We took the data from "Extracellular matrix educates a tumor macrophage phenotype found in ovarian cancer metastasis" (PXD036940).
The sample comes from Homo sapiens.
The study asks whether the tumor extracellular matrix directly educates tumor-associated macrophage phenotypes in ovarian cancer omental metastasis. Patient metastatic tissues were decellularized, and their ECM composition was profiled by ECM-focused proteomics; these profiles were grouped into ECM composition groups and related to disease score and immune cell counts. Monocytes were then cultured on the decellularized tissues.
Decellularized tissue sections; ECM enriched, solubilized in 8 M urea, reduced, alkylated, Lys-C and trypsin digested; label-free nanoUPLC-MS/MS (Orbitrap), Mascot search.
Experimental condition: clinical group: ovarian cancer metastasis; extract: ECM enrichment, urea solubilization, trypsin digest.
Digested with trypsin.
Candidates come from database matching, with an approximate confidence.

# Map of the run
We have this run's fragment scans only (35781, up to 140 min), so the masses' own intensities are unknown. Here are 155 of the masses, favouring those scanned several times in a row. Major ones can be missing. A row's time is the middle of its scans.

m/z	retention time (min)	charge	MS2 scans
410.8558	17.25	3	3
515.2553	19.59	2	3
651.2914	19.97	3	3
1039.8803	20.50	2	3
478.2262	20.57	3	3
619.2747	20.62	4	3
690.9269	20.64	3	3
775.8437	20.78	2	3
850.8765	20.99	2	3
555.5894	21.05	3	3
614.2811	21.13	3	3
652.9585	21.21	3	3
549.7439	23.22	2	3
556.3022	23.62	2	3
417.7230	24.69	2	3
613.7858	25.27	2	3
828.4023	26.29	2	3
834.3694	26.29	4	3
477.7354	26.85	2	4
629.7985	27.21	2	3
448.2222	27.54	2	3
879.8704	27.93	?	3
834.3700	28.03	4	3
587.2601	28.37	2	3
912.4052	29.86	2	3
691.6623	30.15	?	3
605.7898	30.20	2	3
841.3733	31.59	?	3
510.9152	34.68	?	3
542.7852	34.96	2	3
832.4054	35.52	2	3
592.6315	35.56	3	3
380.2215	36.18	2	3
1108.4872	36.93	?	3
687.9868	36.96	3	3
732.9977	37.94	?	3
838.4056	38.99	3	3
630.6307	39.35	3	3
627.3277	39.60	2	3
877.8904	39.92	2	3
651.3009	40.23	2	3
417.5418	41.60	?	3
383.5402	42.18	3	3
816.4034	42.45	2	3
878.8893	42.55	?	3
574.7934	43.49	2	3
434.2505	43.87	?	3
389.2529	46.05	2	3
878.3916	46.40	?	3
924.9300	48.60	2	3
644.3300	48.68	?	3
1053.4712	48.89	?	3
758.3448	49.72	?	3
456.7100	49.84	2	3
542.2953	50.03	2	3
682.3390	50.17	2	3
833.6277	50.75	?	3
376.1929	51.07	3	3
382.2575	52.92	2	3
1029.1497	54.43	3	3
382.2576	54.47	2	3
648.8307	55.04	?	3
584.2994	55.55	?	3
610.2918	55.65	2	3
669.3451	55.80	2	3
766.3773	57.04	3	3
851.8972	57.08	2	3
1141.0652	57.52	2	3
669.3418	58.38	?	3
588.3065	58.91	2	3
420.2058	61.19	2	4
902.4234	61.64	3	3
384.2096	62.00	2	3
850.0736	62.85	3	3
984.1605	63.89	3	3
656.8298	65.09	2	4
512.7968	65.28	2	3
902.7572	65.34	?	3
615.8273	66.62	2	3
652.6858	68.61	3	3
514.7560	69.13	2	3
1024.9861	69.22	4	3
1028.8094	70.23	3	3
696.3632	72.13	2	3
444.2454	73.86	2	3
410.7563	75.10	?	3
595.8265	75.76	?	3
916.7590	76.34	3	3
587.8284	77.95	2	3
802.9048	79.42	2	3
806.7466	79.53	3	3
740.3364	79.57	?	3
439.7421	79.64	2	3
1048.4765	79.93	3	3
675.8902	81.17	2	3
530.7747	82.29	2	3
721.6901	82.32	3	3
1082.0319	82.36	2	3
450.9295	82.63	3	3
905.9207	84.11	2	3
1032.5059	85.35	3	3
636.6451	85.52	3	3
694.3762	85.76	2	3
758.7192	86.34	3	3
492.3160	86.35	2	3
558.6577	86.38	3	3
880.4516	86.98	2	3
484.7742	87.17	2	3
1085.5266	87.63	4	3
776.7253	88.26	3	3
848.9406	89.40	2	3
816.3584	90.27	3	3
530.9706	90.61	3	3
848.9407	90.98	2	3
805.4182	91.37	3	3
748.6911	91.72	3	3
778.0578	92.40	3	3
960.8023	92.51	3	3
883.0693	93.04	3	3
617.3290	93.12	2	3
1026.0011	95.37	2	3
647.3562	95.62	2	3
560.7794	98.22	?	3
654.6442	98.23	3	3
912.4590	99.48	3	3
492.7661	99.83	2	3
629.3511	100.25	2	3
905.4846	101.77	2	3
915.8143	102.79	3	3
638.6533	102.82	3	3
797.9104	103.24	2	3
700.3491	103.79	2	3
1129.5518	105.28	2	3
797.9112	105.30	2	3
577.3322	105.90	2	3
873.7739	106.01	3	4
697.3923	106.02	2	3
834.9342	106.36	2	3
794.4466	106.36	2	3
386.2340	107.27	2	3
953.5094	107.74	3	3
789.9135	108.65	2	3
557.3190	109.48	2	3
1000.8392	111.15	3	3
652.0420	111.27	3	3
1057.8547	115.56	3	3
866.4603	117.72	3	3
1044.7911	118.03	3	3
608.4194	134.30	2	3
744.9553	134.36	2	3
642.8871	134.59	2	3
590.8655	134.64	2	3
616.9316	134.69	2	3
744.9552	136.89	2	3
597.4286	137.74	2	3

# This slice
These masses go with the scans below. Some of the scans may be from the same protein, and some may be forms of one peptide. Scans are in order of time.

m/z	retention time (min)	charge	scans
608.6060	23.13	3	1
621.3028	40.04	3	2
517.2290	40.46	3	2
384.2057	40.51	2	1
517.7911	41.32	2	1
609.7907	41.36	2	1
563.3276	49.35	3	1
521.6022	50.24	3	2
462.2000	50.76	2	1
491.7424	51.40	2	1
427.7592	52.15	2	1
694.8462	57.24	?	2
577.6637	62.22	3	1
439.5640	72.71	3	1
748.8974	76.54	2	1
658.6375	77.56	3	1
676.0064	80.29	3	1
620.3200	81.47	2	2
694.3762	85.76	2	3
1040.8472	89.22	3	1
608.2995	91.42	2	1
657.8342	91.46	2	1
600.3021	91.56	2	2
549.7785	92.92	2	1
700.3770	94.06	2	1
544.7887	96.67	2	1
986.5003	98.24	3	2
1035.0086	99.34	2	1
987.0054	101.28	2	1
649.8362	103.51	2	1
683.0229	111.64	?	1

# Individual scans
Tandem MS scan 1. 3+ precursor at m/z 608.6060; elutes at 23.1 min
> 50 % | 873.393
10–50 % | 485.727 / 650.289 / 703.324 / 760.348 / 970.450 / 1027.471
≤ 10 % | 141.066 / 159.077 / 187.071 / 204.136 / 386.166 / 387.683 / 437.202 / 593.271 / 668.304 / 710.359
Peak annotations:
| m/z | ion |
|---|---|
| 204.136 | y2 |
| 703.324 | y7 |
| 760.348 | y8 |
| 873.393 | y9 |
| 437.202 | y9^2 |
| 970.450 | y10 |
| 485.727 | y10^2 |
| 1027.471 | y11 |
| 187.071 | b2 |
| 159.077 | a2 |
| 386.166 | int P[Oxidation]GSAG |
Rank 1: GEP[Oxidation]GSAGPQGPP[Oxidation]GPSGEEGK - 35%
Protein: Collagen alpha-2(I) chain (COL1A2, P08123), if the peptide is right

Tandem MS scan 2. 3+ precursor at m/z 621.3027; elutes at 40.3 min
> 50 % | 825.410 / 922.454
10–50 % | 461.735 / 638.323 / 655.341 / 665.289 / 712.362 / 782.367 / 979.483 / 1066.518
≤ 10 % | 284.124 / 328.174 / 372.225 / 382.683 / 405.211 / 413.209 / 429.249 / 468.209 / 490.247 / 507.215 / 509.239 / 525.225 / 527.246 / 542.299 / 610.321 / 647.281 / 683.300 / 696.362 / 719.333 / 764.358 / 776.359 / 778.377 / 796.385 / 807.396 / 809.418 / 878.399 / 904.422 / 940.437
Peak annotations:
| m/z | ion |
|---|---|
| 372.225 | y4 |
| 429.249 | y5 |
| 542.299 | y6 |
| 655.341 | y7 |
| 328.174 | y7^2 |
| 712.362 | y8 |
| 825.410 | y9 |
| 413.209 | y9^2 |
| 461.735 | y10^2 |
| 979.483 | y11 |
| 490.247 | y11^2 |
| 1066.518 | y12 |
| 683.300 | b8 |
| 796.385 | b9 |
| 940.437 | b11 |
| 665.289 | b8-18 |
| 778.377 | b9-18 |
| 284.124 | int GP[Oxidation]P[Oxidation] |
| 468.209 | int P[Oxidation]P[Oxidation]GPS |
| 509.239 | int P[Oxidation]P[Oxidation]GPAG |
Rank 1: TGP[Oxidation]P[Oxidation]GPSGISGPP[Oxidation]GP[Oxidation]P[Oxidation]GPAGK - 35% or TGPP[Oxidation]GP[Oxidation]SGISGPP[Oxidation]GP[Oxidation]P[Oxidation]GPAGK - 35%
The peaks do not settle the modification site.
Protein: Collagen alpha-2(I) chain (COL1A2, P08123), if the peptide is right

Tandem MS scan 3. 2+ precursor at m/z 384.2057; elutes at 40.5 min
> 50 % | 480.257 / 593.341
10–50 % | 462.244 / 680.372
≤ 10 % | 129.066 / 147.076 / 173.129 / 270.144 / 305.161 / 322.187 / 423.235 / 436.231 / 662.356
Peak annotations:
| m/z | ion |
|---|---|
| 322.187 | y2 |
| 423.235 | y3 |
| 480.257 | y4 |
| 593.341 | y5 |
| 680.372 | y6 |
| 305.161 | y2-17 |
| 462.244 | y4-18 |
| 662.356 | y6-18 |
| 270.144 | b3-18 |
| 147.076 | a2 |
Rank 1: SSIGTFR - 99%
Protein: EGF-containing fibulin-like extracellular matrix protein 1 (EFEMP1, Q12805)

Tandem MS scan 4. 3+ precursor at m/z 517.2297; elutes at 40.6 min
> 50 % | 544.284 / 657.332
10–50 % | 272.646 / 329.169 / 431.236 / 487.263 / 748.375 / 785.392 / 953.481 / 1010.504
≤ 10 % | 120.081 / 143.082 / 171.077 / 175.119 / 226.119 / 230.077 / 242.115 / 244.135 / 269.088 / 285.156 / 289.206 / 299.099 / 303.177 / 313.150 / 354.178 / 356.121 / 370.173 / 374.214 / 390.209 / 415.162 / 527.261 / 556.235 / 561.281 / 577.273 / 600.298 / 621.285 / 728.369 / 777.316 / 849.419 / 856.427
Peak annotations:
| m/z | ion |
|---|---|
| 175.119 | y1 |
| 303.177 | y3 |
| 374.214 | y4 |
| 431.236 | y5 |
| 544.284 | y6 |
| 272.646 | y6^2 |
| 748.375 | y8 |
| 849.419 | y9 |
| 230.077 | b3 |
| 527.261 | y6-17 |
| 269.088 | b4-18 |
| 143.082 | int AA |
| 171.077 | int P[Oxidation]G |
| 242.115 | int P[Oxidation]GA |
| 313.150 | int P[Oxidation]GAA |
| 370.173 | int P[Oxidation]GAAG |
| 415.162 | int PP[Oxidation]GM[Oxidation] |
| 120.081 | F immonium |
Rank 1: GDGGPP[Oxidation]GM[Oxidation]TGFP[Oxidation]GAAGR - 50% or GDGGP[Oxidation]P[Oxidation]GMTGFP[Oxidation]GAAGR - 20%
The peaks do not settle the modification site.
Protein: Collagen alpha-2(I) chain (COL1A2, P08123), if the peptide is right

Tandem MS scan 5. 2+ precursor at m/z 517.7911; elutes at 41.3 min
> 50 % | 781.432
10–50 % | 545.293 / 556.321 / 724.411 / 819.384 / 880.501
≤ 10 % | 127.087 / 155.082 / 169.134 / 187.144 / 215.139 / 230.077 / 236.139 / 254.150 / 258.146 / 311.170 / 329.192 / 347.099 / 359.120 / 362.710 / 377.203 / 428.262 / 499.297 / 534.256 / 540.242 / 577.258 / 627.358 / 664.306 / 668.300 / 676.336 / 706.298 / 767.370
Peak annotations:
| m/z | ion |
|---|---|
| 329.192 | y3 |
| 428.262 | y4 |
| 499.297 | y5 |
| 556.321 | y6 |
| 627.358 | y7 |
| 724.411 | y8 |
| 362.710 | y8^2 |
| 781.432 | y9 |
| 880.501 | y10 |
| 155.082 | b2 |
| 254.150 | b3 |
| 311.170 | b4 |
| 236.139 | b3-18 |
| 127.087 | a2 |
Rank 1: GPVGPAGAVGPR - 99%
Protein: Collagen alpha-2(I) chain (COL1A2, P08123)

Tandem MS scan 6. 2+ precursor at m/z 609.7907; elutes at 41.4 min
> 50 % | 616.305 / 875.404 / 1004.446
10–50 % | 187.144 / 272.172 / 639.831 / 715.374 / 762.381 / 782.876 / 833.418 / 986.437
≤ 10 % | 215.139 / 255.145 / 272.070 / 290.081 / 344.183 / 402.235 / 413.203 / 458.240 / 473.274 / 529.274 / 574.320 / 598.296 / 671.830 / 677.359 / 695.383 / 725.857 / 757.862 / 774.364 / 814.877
Peak annotations:
| m/z | ion |
|---|---|
| 272.172 | y2 |
| 458.240 | y4 |
| 529.274 | y5 |
| 616.305 | y6 |
| 715.374 | y7 |
| 875.404 | y8 |
| 1004.446 | y9 |
| 215.139 | b2 |
| 344.183 | b3 |
| 255.145 | y2-17 |
| 598.296 | y6-18 |
| 986.437 | y9-18 |
| 187.144 | a2 |
| 272.070 | int EC[Carbamidomethyl]-18 |
| 290.081 | int EC[Carbamidomethyl] |
Rank 1: TLEC[Carbamidomethyl]VSAGEPR - 99%
Protein: Basement membrane-specific heparan sulfate proteoglycan core protein (HSPG2, P98160)

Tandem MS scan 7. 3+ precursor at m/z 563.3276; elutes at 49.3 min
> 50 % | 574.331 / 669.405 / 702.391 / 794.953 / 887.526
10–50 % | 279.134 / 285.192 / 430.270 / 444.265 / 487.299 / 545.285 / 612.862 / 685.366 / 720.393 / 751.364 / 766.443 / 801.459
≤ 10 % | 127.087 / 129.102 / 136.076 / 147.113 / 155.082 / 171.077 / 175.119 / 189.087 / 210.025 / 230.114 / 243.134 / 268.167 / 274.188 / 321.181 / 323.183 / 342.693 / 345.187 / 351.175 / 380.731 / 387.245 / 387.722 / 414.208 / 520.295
Peak annotations:
| m/z | ion |
|---|---|
| 175.119 | y1 |
| 274.188 | y2 |
| 487.299 | y5 |
| 574.331 | y6 |
| 702.391 | y7 |
| 801.459 | y8 |
| 612.862 | y12^2 |
| 669.405 | y13^2 |
| 766.443 | y15^2 |
| 794.953 | y16^2 |
| 351.175 | b4 |
| 387.722 | b8^2 |
| 887.526 | b9 |
| 444.265 | b9^2 |
| 685.366 | y7-17 |
| 342.693 | y7-18^2 |
| 129.102 | a2 |
| 323.183 | a4 |
| 127.087 | int PG-28 |
| 155.082 | int PG |
| 268.167 | int PGI |
Rank 1: VGGHLRPGIVQSGGVVR - 99%
Protein: Basement membrane-specific heparan sulfate proteoglycan core protein (HSPG2, P98160)

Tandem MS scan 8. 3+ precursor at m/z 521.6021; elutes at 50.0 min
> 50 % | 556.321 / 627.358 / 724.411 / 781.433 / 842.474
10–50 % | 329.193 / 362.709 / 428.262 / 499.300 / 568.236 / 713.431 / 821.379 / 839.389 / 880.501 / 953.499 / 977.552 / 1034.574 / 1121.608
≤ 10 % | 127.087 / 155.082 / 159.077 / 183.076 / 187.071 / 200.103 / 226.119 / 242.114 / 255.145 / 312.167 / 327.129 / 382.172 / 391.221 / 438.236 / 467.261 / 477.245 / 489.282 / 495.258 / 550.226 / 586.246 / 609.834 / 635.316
Against scan 5, the neutral mass is about 528.22 Da heavier. Shared peaks include scan 5's y4, y5, y6, y7, y8, y8^2, y9 and y10. Shifted by that mass: scan 5's b4 to 839.389 (b10 here).
Peak annotations:
| m/z | ion |
|---|---|
| 329.193 | y3 |
| 428.262 | y4 |
| 499.300 | y5 |
| 556.321 | y6 |
| 627.358 | y7 |
| 724.411 | y8 |
| 362.709 | y8^2 |
| 781.433 | y9 |
| 391.221 | y9^2 |
| 880.501 | y10 |
| 977.552 | y11 |
| 489.282 | y11^2 |
| 1034.574 | y12 |
| 1121.608 | y13 |
| 609.834 | y14^2 |
| 187.071 | b2 |
| 586.246 | b7 |
| 839.389 | b10 |
| 255.145 | y2-17 |
| 312.167 | y3-17 |
| 327.129 | b4-18 |
| 568.236 | b7-18 |
| 821.379 | b10-18 |
| 159.077 | a2 |
| 127.087 | int GP-28 |
| 155.082 | int GP |
| 200.103 | int AGA |
| 226.119 | int GPA |
| 242.114 | int GPS |
| 438.236 | int PSGPV |
| 495.258 | int PSGPVG |
Rank 1: GETGPSGPVGPAGAVGPR - 99%
Protein: Collagen alpha-2(I) chain (COL1A2, P08123)

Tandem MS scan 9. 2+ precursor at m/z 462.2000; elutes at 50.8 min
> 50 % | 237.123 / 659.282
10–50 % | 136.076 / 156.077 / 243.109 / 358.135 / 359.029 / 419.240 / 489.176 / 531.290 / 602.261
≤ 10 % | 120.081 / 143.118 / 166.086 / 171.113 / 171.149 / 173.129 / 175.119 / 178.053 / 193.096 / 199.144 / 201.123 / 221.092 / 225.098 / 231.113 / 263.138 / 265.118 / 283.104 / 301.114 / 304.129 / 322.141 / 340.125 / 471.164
Peak annotations:
| m/z | ion |
|---|---|
| 156.077 | y1 |
| 243.109 | y2 |
| 358.135 | y3 |
| 489.176 | y4 |
| 602.261 | y5 |
| 659.282 | y6 |
| 265.118 | b2 |
| 322.141 | b3 |
| 225.098 | y2-18 |
| 340.125 | y3-18 |
| 471.164 | y4-18 |
| 304.129 | b3-18 |
| 237.123 | a2 |
| 143.118 | int GL-28 |
| 171.113 | int GL |
| 193.096 | int YG-28 |
| 221.092 | int YG |
| 136.076 | Y immonium |
Rank 1: TYGLMDSH - 99%
Protein: Basement membrane-specific heparan sulfate proteoglycan core protein (HSPG2, P98160)

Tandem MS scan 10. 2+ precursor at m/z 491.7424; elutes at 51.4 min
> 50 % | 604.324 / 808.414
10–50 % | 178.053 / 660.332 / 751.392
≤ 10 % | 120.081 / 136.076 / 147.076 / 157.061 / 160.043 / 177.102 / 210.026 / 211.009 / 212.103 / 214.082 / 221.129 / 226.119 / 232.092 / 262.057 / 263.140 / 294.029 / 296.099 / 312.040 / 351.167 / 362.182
Peak annotations:
| m/z | ion |
|---|---|
| 604.324 | y5 |
| 751.392 | y6 |
| 808.414 | y7 |
| 232.092 | b3 |
| 157.061 | b2-18 |
| 214.082 | b3-18 |
| 147.076 | a2 |
| 120.081 | F immonium |
Rank 1: SSGFIGC[Carbamidomethyl]VR - 75%
Protein: Basement membrane-specific heparan sulfate proteoglycan core protein (HSPG2, P98160), if the peptide is right

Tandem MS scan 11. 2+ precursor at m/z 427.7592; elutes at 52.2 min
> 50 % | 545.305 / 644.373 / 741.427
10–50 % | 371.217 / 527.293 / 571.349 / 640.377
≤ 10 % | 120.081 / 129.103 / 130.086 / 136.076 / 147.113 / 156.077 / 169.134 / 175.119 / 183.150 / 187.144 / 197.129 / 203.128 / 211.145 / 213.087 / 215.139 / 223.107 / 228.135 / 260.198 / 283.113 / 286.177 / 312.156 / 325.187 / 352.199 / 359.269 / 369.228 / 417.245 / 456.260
Peak annotations:
| m/z | ion |
|---|---|
| 175.119 | y1 |
| 417.245 | y3 |
| 545.305 | y4 |
| 644.373 | y5 |
| 741.427 | y6 |
| 371.217 | y6^2 |
| 211.145 | b2 |
| 527.293 | y4-18 |
| 183.150 | a2 |
| 169.134 | int PV-28 |
| 197.129 | int PV |
| 228.135 | int VQ |
| 325.187 | int PVQ |
Rank 1: LPVQLQ[Deamidated]R - 90%
Protein: Stomatin (STOM, P27105) (or a close relative)

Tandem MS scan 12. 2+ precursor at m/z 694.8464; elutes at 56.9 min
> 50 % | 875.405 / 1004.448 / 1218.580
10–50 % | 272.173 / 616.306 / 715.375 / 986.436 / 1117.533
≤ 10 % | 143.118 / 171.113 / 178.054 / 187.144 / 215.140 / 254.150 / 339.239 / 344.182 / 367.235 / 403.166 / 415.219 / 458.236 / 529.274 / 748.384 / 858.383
Relative to scan 6, the neutral mass is about 170.11 Da heavier. Recurring here: that scan's y2, y4, y5, y6, y7, y8 and y9.
Peak annotations:
| m/z | ion |
|---|---|
| 272.173 | y2 |
| 458.236 | y4 |
| 529.274 | y5 |
| 616.306 | y6 |
| 715.375 | y7 |
| 875.405 | y8 |
| 1004.448 | y9 |
| 1218.580 | y11 |
| 171.113 | b2 |
| 858.383 | y8-17 |
| 986.436 | y9-18 |
| 254.150 | b3-18 |
| 367.235 | b4-18 |
| 143.118 | a2 |
| 187.144 | int TL-28 |
| 215.140 | int TL |
| 344.182 | int TLE |
| 403.166 | int LEC[Carbamidomethyl] |
Rank 1: AVTLEC[Carbamidomethyl]VSAGEPR - 99%
Protein: Basement membrane-specific heparan sulfate proteoglycan core protein (HSPG2, P98160)

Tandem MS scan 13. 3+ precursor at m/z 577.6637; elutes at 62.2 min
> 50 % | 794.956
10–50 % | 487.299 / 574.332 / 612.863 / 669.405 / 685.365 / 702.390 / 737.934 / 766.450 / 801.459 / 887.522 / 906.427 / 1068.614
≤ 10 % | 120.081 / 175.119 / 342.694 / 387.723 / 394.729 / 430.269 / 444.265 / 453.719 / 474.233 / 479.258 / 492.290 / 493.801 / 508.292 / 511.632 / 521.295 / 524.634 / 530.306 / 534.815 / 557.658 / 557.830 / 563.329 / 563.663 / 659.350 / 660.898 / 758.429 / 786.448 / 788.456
Compared with scan 7, this peptide measures about 43.01 Da heavier. Shared peaks include scan 7's y5, y6, y7, y8, y12^2, y13^2, y15^2 and y16^2.
Peak annotations:
| m/z | ion |
|---|---|
| 175.119 | y1 |
| 487.299 | y5 |
| 574.332 | y6 |
| 702.390 | y7 |
| 801.459 | y8 |
| 1068.614 | y11 |
| 534.815 | y11^2 |
| 612.863 | y12^2 |
| 669.405 | y13^2 |
| 737.934 | y14^2 |
| 492.290 | y14^3 |
| 766.450 | y15^2 |
| 794.956 | y16^2 |
| 530.306 | y16^3 |
| 685.365 | y7-17 |
| 342.694 | y7-18^2 |
| 660.898 | y13-17^2 |
| 786.448 | y16-17^2 |
Rank 1: [Carbamyl]-VGGHLRPGIVQSGGVVR - 80%
Protein: Basement membrane-specific heparan sulfate proteoglycan core protein (HSPG2, P98160), if the peptide is right

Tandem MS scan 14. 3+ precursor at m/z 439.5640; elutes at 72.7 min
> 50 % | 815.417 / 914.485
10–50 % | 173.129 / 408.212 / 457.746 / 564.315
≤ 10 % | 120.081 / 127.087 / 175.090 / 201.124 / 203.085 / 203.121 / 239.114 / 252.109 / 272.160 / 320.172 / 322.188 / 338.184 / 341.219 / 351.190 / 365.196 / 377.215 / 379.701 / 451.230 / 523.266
Peak annotations:
| m/z | ion |
|---|---|
| 322.188 | y2 |
| 451.230 | y3 |
| 564.315 | y4 |
| 351.190 | y5^2 |
| 379.701 | y6^2 |
| 815.417 | y7 |
| 408.212 | y7^2 |
| 914.485 | y8 |
| 457.746 | y8^2 |
| 523.266 | y9^2 |
| 201.124 | b2 |
| 272.160 | b3 |
| 173.129 | a2 |
| 175.090 | int AM-28 |
| 203.085 | int AM |
| 252.109 | int GGH |
| 365.196 | int GGHL |
| 120.081 | F immonium |
Rank 1: SLAMVGGHLEFR - 99%
Protein: Basement membrane-specific heparan sulfate proteoglycan core protein (HSPG2, P98160)

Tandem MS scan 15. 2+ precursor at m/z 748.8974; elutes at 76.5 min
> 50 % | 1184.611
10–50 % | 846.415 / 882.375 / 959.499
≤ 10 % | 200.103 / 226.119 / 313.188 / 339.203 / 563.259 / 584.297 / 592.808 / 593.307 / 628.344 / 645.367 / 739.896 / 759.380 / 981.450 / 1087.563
Peak annotations:
| m/z | ion |
|---|---|
| 628.344 | y5 |
| 759.380 | y6 |
| 846.415 | y7 |
| 959.499 | y8 |
| 1087.563 | y9 |
| 1184.611 | y10 |
| 592.808 | y10^2 |
| 200.103 | b2 |
| 313.188 | b3 |
| 584.297 | y10-17^2 |
| 739.896 | prec-18^2 |
| 226.119 | int PQ |
| 339.203 | int LPQ |
Rank 1: QALPQISMPQEVR - 99%
Protein: Basement membrane-specific heparan sulfate proteoglycan core protein (HSPG2, P98160)

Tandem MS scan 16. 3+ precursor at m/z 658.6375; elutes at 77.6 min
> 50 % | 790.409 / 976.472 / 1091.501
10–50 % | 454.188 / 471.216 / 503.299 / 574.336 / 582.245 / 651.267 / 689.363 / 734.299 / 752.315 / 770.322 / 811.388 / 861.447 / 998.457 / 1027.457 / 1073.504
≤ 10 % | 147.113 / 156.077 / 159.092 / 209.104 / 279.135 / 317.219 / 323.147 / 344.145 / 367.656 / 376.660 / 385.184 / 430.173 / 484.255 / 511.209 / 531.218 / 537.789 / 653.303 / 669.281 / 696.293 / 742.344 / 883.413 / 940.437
Peak annotations:
| m/z | ion |
|---|---|
| 147.113 | y1 |
| 317.219 | y3 |
| 503.299 | y4 |
| 574.336 | y5 |
| 689.363 | y6 |
| 790.409 | y7 |
| 861.447 | y8 |
| 976.472 | y9 |
| 1091.501 | y10 |
| 209.104 | b2 |
| 323.147 | b3 |
| 454.188 | b4 |
| 582.245 | b5 |
| 669.281 | b6 |
| 770.322 | b7 |
| 883.413 | b8 |
| 651.267 | b6-18 |
| 752.315 | b7-18 |
| 376.660 | b7-18^2 |
| 344.145 | int LDD |
| 430.173 | int DAWG |
| 511.209 | int HNMQ |
| 159.092 | W immonium |
Rank 1: AHNMQSTLDDATDAWGIK - 99%
Protein: Stomatin (STOM, P27105)

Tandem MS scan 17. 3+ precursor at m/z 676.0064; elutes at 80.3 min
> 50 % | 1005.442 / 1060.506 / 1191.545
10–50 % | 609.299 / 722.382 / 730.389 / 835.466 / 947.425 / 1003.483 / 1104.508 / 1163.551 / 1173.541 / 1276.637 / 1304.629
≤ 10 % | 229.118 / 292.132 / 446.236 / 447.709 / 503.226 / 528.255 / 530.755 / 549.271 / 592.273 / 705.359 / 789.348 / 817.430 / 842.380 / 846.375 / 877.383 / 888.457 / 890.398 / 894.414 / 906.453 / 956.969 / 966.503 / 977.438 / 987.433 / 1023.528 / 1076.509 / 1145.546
Peak annotations:
| m/z | ion |
|---|---|
| 446.236 | y4 |
| 609.299 | y5 |
| 722.382 | y6 |
| 835.466 | y7 |
| 966.503 | y8 |
| 1023.528 | y9 |
| 956.969 | y17^2 |
| 730.389 | b6 |
| 888.457 | b8 |
| 1003.483 | b9 |
| 1060.506 | b10 |
| 530.755 | b10^2 |
| 1191.545 | b11 |
| 1304.629 | b12 |
| 592.273 | y5-17 |
| 705.359 | y6-17 |
| 1173.541 | b11-18 |
| 1163.551 | a11 |
| 1276.637 | a12 |
Rank 1: ITFRPDSADGMLLYNGQK - 99%
Protein: Basement membrane-specific heparan sulfate proteoglycan core protein (HSPG2, P98160)

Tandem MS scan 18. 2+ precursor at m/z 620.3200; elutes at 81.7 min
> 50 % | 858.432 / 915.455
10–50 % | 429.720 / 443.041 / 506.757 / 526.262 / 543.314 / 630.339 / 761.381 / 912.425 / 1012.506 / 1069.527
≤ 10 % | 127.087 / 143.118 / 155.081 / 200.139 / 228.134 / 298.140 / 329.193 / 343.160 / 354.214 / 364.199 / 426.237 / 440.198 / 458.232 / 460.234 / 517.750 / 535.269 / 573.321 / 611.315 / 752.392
Peak annotations:
| m/z | ion |
|---|---|
| 329.193 | y3 |
| 460.234 | y4 |
| 573.321 | y5 |
| 630.339 | y6 |
| 761.381 | y7 |
| 858.432 | y8 |
| 429.720 | y8^2 |
| 915.455 | y9 |
| 458.232 | y9^2 |
| 1012.506 | y10 |
| 506.757 | y10^2 |
| 1069.527 | y11 |
| 535.269 | y11^2 |
| 228.134 | b3 |
| 364.199 | b5-18 |
| 143.118 | a2 |
| 200.139 | a3 |
| 611.315 | prec-18^2 |
| 127.087 | int GP-28 |
| 155.081 | int GP |
| 440.198 | int PGPMG |
Rank 1: GLGPGPMGLMGPR - 99%
Protein: Collagen alpha-2(I) chain (COL1A2, P08123)

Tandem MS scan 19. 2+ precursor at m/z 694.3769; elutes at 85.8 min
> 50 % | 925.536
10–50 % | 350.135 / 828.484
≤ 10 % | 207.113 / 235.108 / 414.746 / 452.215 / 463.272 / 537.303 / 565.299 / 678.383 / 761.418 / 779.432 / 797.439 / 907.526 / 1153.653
Peak annotations:
| m/z | ion |
|---|---|
| 828.484 | y7 |
| 414.746 | y7^2 |
| 925.536 | y8 |
| 463.272 | y8^2 |
| 1153.653 | y10 |
| 235.108 | b2 |
| 350.135 | b3 |
| 907.526 | y8-18 |
| 207.113 | a2 |
| 452.215 | int PPQE |
| 565.299 | int PPQEI |
| 678.383 | int PPQEIL |
Rank 1: SFDIPPQEILTK - 90%
Protein: Stomatin (STOM, P27105)

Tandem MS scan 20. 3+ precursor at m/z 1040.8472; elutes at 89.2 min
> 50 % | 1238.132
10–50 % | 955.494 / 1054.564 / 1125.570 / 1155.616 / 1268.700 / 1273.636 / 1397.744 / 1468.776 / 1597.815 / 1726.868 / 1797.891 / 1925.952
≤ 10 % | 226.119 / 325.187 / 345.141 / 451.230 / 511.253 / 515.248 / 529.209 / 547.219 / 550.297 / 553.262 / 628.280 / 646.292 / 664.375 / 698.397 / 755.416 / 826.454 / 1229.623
Peak annotations:
| m/z | ion |
|---|---|
| 698.397 | y6 |
| 755.416 | y7 |
| 826.454 | y8 |
| 955.494 | y9 |
| 1054.564 | y10 |
| 1155.616 | y11 |
| 1268.700 | y12 |
| 1397.744 | y13 |
| 1468.776 | y14 |
| 1597.815 | y15 |
| 1726.868 | y16 |
| 1797.891 | y17 |
| 1925.952 | y18 |
| 1125.570 | y21^2 |
| 1238.132 | y24^2 |
| 1273.636 | y25^2 |
| 646.292 | b7 |
| 1229.623 | y24-17^2 |
| 628.280 | b7-18 |
| 226.119 | int PQ |
| 325.187 | int PQV |
| 345.141 | int DTGA |
| 451.230 | int PGAPQ |
| 550.297 | int PGAPQV |
Rank 1: VDTGAMAPGAPQVQAEEAELTVEAGHTATLR - 99%
Protein: Basement membrane-specific heparan sulfate proteoglycan core protein (HSPG2, P98160)

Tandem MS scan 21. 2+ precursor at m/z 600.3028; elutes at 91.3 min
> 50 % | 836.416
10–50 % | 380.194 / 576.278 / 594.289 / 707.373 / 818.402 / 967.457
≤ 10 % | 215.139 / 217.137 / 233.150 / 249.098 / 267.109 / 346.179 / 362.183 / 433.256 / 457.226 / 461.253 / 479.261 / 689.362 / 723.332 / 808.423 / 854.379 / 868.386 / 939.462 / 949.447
Peak annotations:
| m/z | ion |
|---|---|
| 233.150 | y2 |
| 267.109 | b2 |
| 380.194 | b3 |
| 479.261 | b4 |
| 594.289 | b5 |
| 707.373 | b6 |
| 836.416 | b7 |
| 967.457 | b8 |
| 215.139 | y2-18 |
| 346.179 | y3-18 |
| 249.098 | b2-18 |
| 362.183 | b3-18 |
| 461.253 | b4-18 |
| 576.278 | b5-18 |
| 689.362 | b6-18 |
| 818.402 | b7-18 |
| 949.447 | b8-18 |
| 808.423 | a7 |
| 939.462 | a8 |
Rank 1: EHIVDLEMLT - 99%
Protein: EGF-containing fibulin-like extracellular matrix protein 1 (EFEMP1, Q12805)

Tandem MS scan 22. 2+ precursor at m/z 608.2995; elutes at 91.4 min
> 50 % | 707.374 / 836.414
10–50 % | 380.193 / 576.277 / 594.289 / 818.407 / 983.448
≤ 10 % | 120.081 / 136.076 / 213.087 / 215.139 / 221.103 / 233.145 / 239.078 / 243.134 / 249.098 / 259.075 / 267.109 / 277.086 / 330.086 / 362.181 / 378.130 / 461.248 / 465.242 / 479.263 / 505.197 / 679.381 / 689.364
Compared with scan 21, this peptide measures about 15.99 Da heavier. The peaks in common include that scan's b2, b3, b4, b5, b6 and b7. Moved by the same mass: that scan's b8 to 983.448.
Peak annotations:
| m/z | ion |
|---|---|
| 267.109 | b2 |
| 380.193 | b3 |
| 479.263 | b4 |
| 594.289 | b5 |
| 707.374 | b6 |
| 836.414 | b7 |
| 983.448 | b8 |
| 215.139 | y2-18 |
| 249.098 | b2-18 |
| 362.181 | b3-18 |
| 461.248 | b4-18 |
| 576.277 | b5-18 |
| 689.364 | b6-18 |
| 818.407 | b7-18 |
| 679.381 | a6 |
| 243.134 | int LE |
| 259.075 | int EM[Oxidation]-18 |
| 277.086 | int EM[Oxidation] |
| 505.197 | int DLEM[Oxidation] |
Rank 1: EHIVDLEM[Oxidation]LT - 99%
Protein: EGF-containing fibulin-like extracellular matrix protein 1 (EFEMP1, Q12805)

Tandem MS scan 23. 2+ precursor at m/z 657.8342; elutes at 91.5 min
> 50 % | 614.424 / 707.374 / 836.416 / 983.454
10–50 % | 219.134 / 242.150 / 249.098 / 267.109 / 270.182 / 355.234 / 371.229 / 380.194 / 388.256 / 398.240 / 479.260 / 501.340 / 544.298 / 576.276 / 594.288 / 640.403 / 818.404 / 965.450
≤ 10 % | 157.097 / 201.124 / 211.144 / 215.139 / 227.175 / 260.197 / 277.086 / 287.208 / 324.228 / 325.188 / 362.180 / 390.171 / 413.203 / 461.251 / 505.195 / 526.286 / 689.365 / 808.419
Relative to scan 22, this peptide measures about 99.07 Da heavier. The peaks in common include that scan's b2, b3, b4, b5, b6, b7 and b8.
Peak annotations:
| m/z | ion |
|---|---|
| 219.134 | y2 |
| 267.109 | b2 |
| 380.194 | b3 |
| 479.260 | b4 |
| 594.288 | b5 |
| 707.374 | b6 |
| 836.416 | b7 |
| 983.454 | b8 |
| 201.124 | y2-18 |
| 544.298 | y5-64 |
| 249.098 | b2-18 |
| 362.180 | b3-18 |
| 461.251 | b4-18 |
| 576.276 | b5-18 |
| 689.365 | b6-18 |
| 818.404 | b7-18 |
| 965.450 | b8-18 |
| 808.419 | a7 |
| 215.139 | int LT |
| 277.086 | int EM[Oxidation] |
| 390.171 | int LEM[Oxidation] |
| 505.195 | int DLEM[Oxidation] |
Rank 1: EHIVDLEM[Oxidation]LTV - 99%
Protein: EGF-containing fibulin-like extracellular matrix protein 1 (EFEMP1, Q12805)

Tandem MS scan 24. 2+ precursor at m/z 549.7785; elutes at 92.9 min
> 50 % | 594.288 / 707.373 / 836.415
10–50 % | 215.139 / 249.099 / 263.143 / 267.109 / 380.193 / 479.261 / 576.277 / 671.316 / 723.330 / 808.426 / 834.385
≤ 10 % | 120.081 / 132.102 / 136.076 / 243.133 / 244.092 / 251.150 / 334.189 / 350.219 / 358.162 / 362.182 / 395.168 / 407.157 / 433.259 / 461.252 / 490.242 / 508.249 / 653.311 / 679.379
Compared with scan 21, this peptide measures about 101.05 Da lighter. Recurring here: scan 21's b2, b3, b4, b5, b6 and b7. Shifted by that mass: scan 21's y2 to 132.102 (y1 here).
Peak annotations:
| m/z | ion |
|---|---|
| 132.102 | y1 |
| 263.143 | y2 |
| 267.109 | b2 |
| 380.193 | b3 |
| 479.261 | b4 |
| 594.288 | b5 |
| 707.373 | b6 |
| 836.415 | b7 |
| 249.099 | b2-18 |
| 362.182 | b3-18 |
| 461.252 | b4-18 |
| 576.277 | b5-18 |
| 679.379 | a6 |
| 808.426 | a7 |
| 215.139 | int LE-28 |
| 243.133 | int LE |
| 251.150 | int HI |
| 350.219 | int HIV |
| 358.162 | int DLE |
Rank 1: EHIVDLEML - 99%
Protein: EGF-containing fibulin-like extracellular matrix protein 1 (EFEMP1, Q12805)

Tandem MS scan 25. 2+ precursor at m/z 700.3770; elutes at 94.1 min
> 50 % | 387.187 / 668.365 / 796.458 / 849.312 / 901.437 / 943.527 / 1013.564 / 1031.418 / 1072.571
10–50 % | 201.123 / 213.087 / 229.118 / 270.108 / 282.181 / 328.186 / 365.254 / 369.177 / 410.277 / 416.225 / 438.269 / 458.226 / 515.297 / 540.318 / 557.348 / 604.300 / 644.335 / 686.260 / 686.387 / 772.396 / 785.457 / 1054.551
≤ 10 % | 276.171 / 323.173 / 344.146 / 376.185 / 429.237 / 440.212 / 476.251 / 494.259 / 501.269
Peak annotations:
| m/z | ion |
|---|---|
| 387.187 | y4 |
| 458.226 | y5 |
| 668.365 | y7 |
| 796.458 | y8 |
| 943.527 | y9 |
| 1072.571 | y10 |
| 229.118 | b2 |
| 328.186 | b3 |
| 604.300 | b5 |
| 1013.564 | b9 |
| 369.177 | y4-18 |
| 440.212 | y5-18 |
| 1054.551 | y10-18 |
| 201.123 | a2 |
| 213.087 | int PD |
| 270.108 | int PDG |
| 276.171 | int FK |
| 282.181 | int PLA |
| 344.146 | int DVE |
| 376.185 | int VEF |
| 410.277 | int KPLA |
| 494.259 | int PLAPD |
Rank 1: LDVEFKPLAPDGV - 99%
Protein: Basement membrane-specific heparan sulfate proteoglycan core protein (HSPG2, P98160)

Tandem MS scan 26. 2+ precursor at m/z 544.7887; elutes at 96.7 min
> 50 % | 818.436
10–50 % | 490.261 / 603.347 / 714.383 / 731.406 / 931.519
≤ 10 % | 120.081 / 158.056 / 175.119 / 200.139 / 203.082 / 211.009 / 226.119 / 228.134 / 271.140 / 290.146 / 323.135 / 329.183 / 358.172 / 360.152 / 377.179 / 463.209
Peak annotations:
| m/z | ion |
|---|---|
| 175.119 | y1 |
| 290.146 | y2 |
| 377.179 | y3 |
| 490.261 | y4 |
| 603.347 | y5 |
| 731.406 | y6 |
| 818.436 | y7 |
| 931.519 | y8 |
| 158.056 | b1 |
| 271.140 | b2 |
| 358.172 | b3 |
| 360.152 | y3-17 |
| 714.383 | y6-17 |
| 329.183 | int LSQ |
Rank 1: [Carbamyl]-NLSQILSDR - 90%
Protein: Stomatin (STOM, P27105)

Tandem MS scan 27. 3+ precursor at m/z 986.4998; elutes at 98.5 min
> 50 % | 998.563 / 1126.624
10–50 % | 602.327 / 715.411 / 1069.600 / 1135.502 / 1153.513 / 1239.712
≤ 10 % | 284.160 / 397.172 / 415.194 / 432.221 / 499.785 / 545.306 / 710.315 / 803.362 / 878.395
Peak annotations:
| m/z | ion |
|---|---|
| 432.221 | y4 |
| 545.306 | y5 |
| 602.327 | y6 |
| 715.411 | y7 |
| 998.563 | y10 |
| 499.785 | y10^2 |
| 1069.600 | y11 |
| 1126.624 | y12 |
| 1239.712 | y13 |
| 1153.513 | b14 |
| 415.194 | y4-17 |
| 710.315 | b9-18 |
| 1135.502 | b14-18 |
| 284.160 | int P[Oxidation]GI |
Rank 1: GPSGEAGTAGPP[Oxidation]GTP[Oxidation]GPQGLLGAP[Oxidation]GILGLP[Oxidation]GSR - 35%
Protein: Collagen alpha-2(I) chain (COL1A2, P08123), if the peptide is right

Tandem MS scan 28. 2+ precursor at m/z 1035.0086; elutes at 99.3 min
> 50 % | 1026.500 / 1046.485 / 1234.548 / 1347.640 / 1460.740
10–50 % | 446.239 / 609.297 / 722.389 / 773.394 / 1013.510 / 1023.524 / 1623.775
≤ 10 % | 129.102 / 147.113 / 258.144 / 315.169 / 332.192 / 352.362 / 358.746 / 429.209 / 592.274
Compared with scan 17, the neutral mass is about 43.01 Da heavier. Recurring here: that scan's y4, y5, y6 and y9. Shifted by that mass: that scan's b6 to 773.394, b9 to 1046.485, b11 to 1234.548, b12 to 1347.640.
Peak annotations:
| m/z | ion |
|---|---|
| 147.113 | y1 |
| 332.192 | y3 |
| 446.239 | y4 |
| 609.297 | y5 |
| 722.389 | y6 |
| 1023.524 | y9 |
| 258.144 | b2 |
| 773.394 | b6 |
| 1046.485 | b9 |
| 1234.548 | b11 |
| 1347.640 | b12 |
| 1460.740 | b13 |
| 1623.775 | b14 |
| 315.169 | y3-17 |
| 429.209 | y4-17 |
| 592.274 | y5-17 |
| 129.102 | a1 |
| 1026.500 | prec-17^2 |
Rank 1: [Carbamyl]-ITFRPDSADGMLLYNGQK - 85%
Protein: Basement membrane-specific heparan sulfate proteoglycan core protein (HSPG2, P98160)

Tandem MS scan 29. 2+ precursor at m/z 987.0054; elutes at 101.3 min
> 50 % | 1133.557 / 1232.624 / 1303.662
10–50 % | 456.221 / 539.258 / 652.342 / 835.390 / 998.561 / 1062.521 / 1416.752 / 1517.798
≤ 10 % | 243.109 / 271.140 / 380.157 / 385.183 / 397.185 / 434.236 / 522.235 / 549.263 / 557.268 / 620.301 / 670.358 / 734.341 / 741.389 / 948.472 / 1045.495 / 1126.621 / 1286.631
Peak annotations:
| m/z | ion |
|---|---|
| 434.236 | y4 |
| 549.263 | y5 |
| 620.301 | y6 |
| 734.341 | y7 |
| 835.390 | y8 |
| 948.472 | y9 |
| 1062.521 | y10 |
| 1133.557 | y11 |
| 1232.624 | y12 |
| 1303.662 | y13 |
| 1416.752 | y14 |
| 1517.798 | y15 |
| 271.140 | b2 |
| 385.183 | b3 |
| 456.221 | b4 |
| 557.268 | b5 |
| 670.358 | b6 |
| 741.389 | b7 |
| 1045.495 | y10-17 |
| 1286.631 | y13-17 |
| 539.258 | b5-18 |
| 243.109 | int QN |
Rank 1: [Carbamyl]-VQNATLAVANITNADSATR - 85%
Protein: Stomatin (STOM, P27105)

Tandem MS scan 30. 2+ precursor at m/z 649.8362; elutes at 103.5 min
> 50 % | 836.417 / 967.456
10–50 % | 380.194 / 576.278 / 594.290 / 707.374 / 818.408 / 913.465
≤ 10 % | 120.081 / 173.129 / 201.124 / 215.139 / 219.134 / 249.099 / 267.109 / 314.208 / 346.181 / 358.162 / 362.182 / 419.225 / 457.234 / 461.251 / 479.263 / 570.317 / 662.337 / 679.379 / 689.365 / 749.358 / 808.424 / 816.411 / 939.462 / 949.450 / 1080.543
Against scan 23, the neutral mass is about 16.00 Da lighter. Shared peaks include scan 23's b2, b3, b4, b5, b6, b7 and y2. Moved by the same mass: scan 23's b8 to 967.456.
Peak annotations:
| m/z | ion |
|---|---|
| 219.134 | y2 |
| 267.109 | b2 |
| 380.194 | b3 |
| 479.263 | b4 |
| 594.290 | b5 |
| 707.374 | b6 |
| 836.417 | b7 |
| 967.456 | b8 |
| 1080.543 | b9 |
| 201.124 | y2-18 |
| 314.208 | y3-18 |
| 249.099 | b2-18 |
| 362.182 | b3-18 |
| 461.251 | b4-18 |
| 576.278 | b5-18 |
| 689.365 | b6-18 |
| 818.408 | b7-18 |
| 949.450 | b8-18 |
| 679.379 | a6 |
| 808.424 | a7 |
| 939.462 | a8 |
| 215.139 | int LT |
| 346.181 | int MLT |
| 358.162 | int DLE |
Rank 1: EHIVDLEMLTV - 99%
Protein: EGF-containing fibulin-like extracellular matrix protein 1 (EFEMP1, Q12805)

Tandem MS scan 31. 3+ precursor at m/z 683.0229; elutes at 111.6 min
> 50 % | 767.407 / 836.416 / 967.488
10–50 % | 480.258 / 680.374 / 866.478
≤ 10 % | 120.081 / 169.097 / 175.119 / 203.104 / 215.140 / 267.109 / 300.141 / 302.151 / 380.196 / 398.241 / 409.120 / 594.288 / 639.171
Relative to scan 30, the neutral mass is about 748.39 Da heavier. Recurring here: that scan's b2, b3, b5 and b7.
Peak annotations:
| m/z | ion |
|---|---|
| 175.119 | y1 |
| 480.258 | y4 |
| 680.374 | y6 |
| 767.407 | y7 |
| 866.478 | y8 |
| 267.109 | b2 |
| 380.196 | b3 |
| 594.288 | b5 |
| 836.416 | b7 |
| 215.140 | int LT |
| 120.081 | F immonium |
Rank 1: EHIVDLEMLTVSSIGTFR - 99%
Protein: EGF-containing fibulin-like extracellular matrix protein 1 (EFEMP1, Q12805)

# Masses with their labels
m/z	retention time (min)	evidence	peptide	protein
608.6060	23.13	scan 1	GEP[Oxidation]GSAGPQGPP[Oxidation]GPSGEEGK (only a guess)	COL1A2, if the peptide is right
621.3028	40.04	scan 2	TGP[Oxidation]P[Oxidation]GPSGISGPP[Oxidation]GP[Oxidation]P[Oxidation]GPAGK (only a guess)	COL1A2, if the peptide is right
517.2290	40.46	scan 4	GDGGPP[Oxidation]GM[Oxidation]TGFP[Oxidation]GAAGR (uncertain)	COL1A2, if the peptide is right
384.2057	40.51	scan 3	SSIGTFR	EFEMP1
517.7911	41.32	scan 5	GPVGPAGAVGPR	COL1A2
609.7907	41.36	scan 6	TLEC[Carbamidomethyl]VSAGEPR	HSPG2
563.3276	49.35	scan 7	VGGHLRPGIVQSGGVVR	HSPG2
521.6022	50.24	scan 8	GETGPSGPVGPAGAVGPR	COL1A2
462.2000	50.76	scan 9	TYGLMDSH	HSPG2
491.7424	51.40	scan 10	SSGFIGC[Carbamidomethyl]VR (uncertain)	HSPG2, if the peptide is right
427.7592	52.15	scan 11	LPVQLQ[Deamidated]R	STOM (or a close relative)
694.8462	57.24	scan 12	AVTLEC[Carbamidomethyl]VSAGEPR	HSPG2
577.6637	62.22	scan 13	[Carbamyl]-VGGHLRPGIVQSGGVVR (uncertain)	HSPG2, if the peptide is right
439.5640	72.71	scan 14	SLAMVGGHLEFR	HSPG2
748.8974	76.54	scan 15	QALPQISMPQEVR	HSPG2
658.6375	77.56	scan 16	AHNMQSTLDDATDAWGIK	STOM
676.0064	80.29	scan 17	ITFRPDSADGMLLYNGQK	HSPG2
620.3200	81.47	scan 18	GLGPGPMGLMGPR	COL1A2
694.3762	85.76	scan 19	SFDIPPQEILTK	STOM
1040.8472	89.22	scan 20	VDTGAMAPGAPQVQAEEAELTVEAGHTATLR	HSPG2
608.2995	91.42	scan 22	EHIVDLEM[Oxidation]LT	EFEMP1
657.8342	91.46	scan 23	EHIVDLEM[Oxidation]LTV	EFEMP1
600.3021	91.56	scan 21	EHIVDLEMLT	EFEMP1
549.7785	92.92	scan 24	EHIVDLEML	EFEMP1
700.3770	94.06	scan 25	LDVEFKPLAPDGV	HSPG2
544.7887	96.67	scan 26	[Carbamyl]-NLSQILSDR	STOM
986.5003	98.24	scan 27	GPSGEAGTAGPP[Oxidation]GTP[Oxidation]GPQGLLGAP[Oxidation]GILGLP[Oxidation]GSR (only a guess)	COL1A2, if the peptide is right
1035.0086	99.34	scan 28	[Carbamyl]-ITFRPDSADGMLLYNGQK	HSPG2
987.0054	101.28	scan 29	[Carbamyl]-VQNATLAVANITNADSATR	STOM
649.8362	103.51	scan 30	EHIVDLEMLTV	EFEMP1
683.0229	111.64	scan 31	EHIVDLEMLTVSSIGTFR	EFEMP1

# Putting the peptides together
- Scans 3, 21, 22, 23, 24, 30 and 31: 5 peptides of EGF-containing fibulin-like extracellular matrix protein 1 (EFEMP1, Q12805). These scans cover residues 460-477 of its 493 residues.
- Scans 5, 8 and 18: 3 peptides of Collagen alpha-2(I) chain (COL1A2, P08123). These scans cover residues 87-99 and 979-996 of its 1366 residues. Scans 1, 2, 4 and 27 may belong here too.
- Scans 6, 7, 9, 12, 14, 15, 17, 20, 25 and 28: 9 peptides of Basement membrane-specific heparan sulfate proteoglycan core protein (HSPG2, P98160). These scans cover residues 3129-3141, 3160-3167, 3202-3232, 3525-3541, 3573-3585, 3690-3707, 3953-3965 and 3981-3992 of its 4391 residues. Scans 10 and 13 may belong here too.
- Scans 11, 16, 19, 26 and 29: 5 peptides of Stomatin (STOM, P27105). These scans cover residues 100-111, 126-144, 159-167, 171-188 and 199-205 of its 288 residues. 1 of the peptides could also come from a close relative.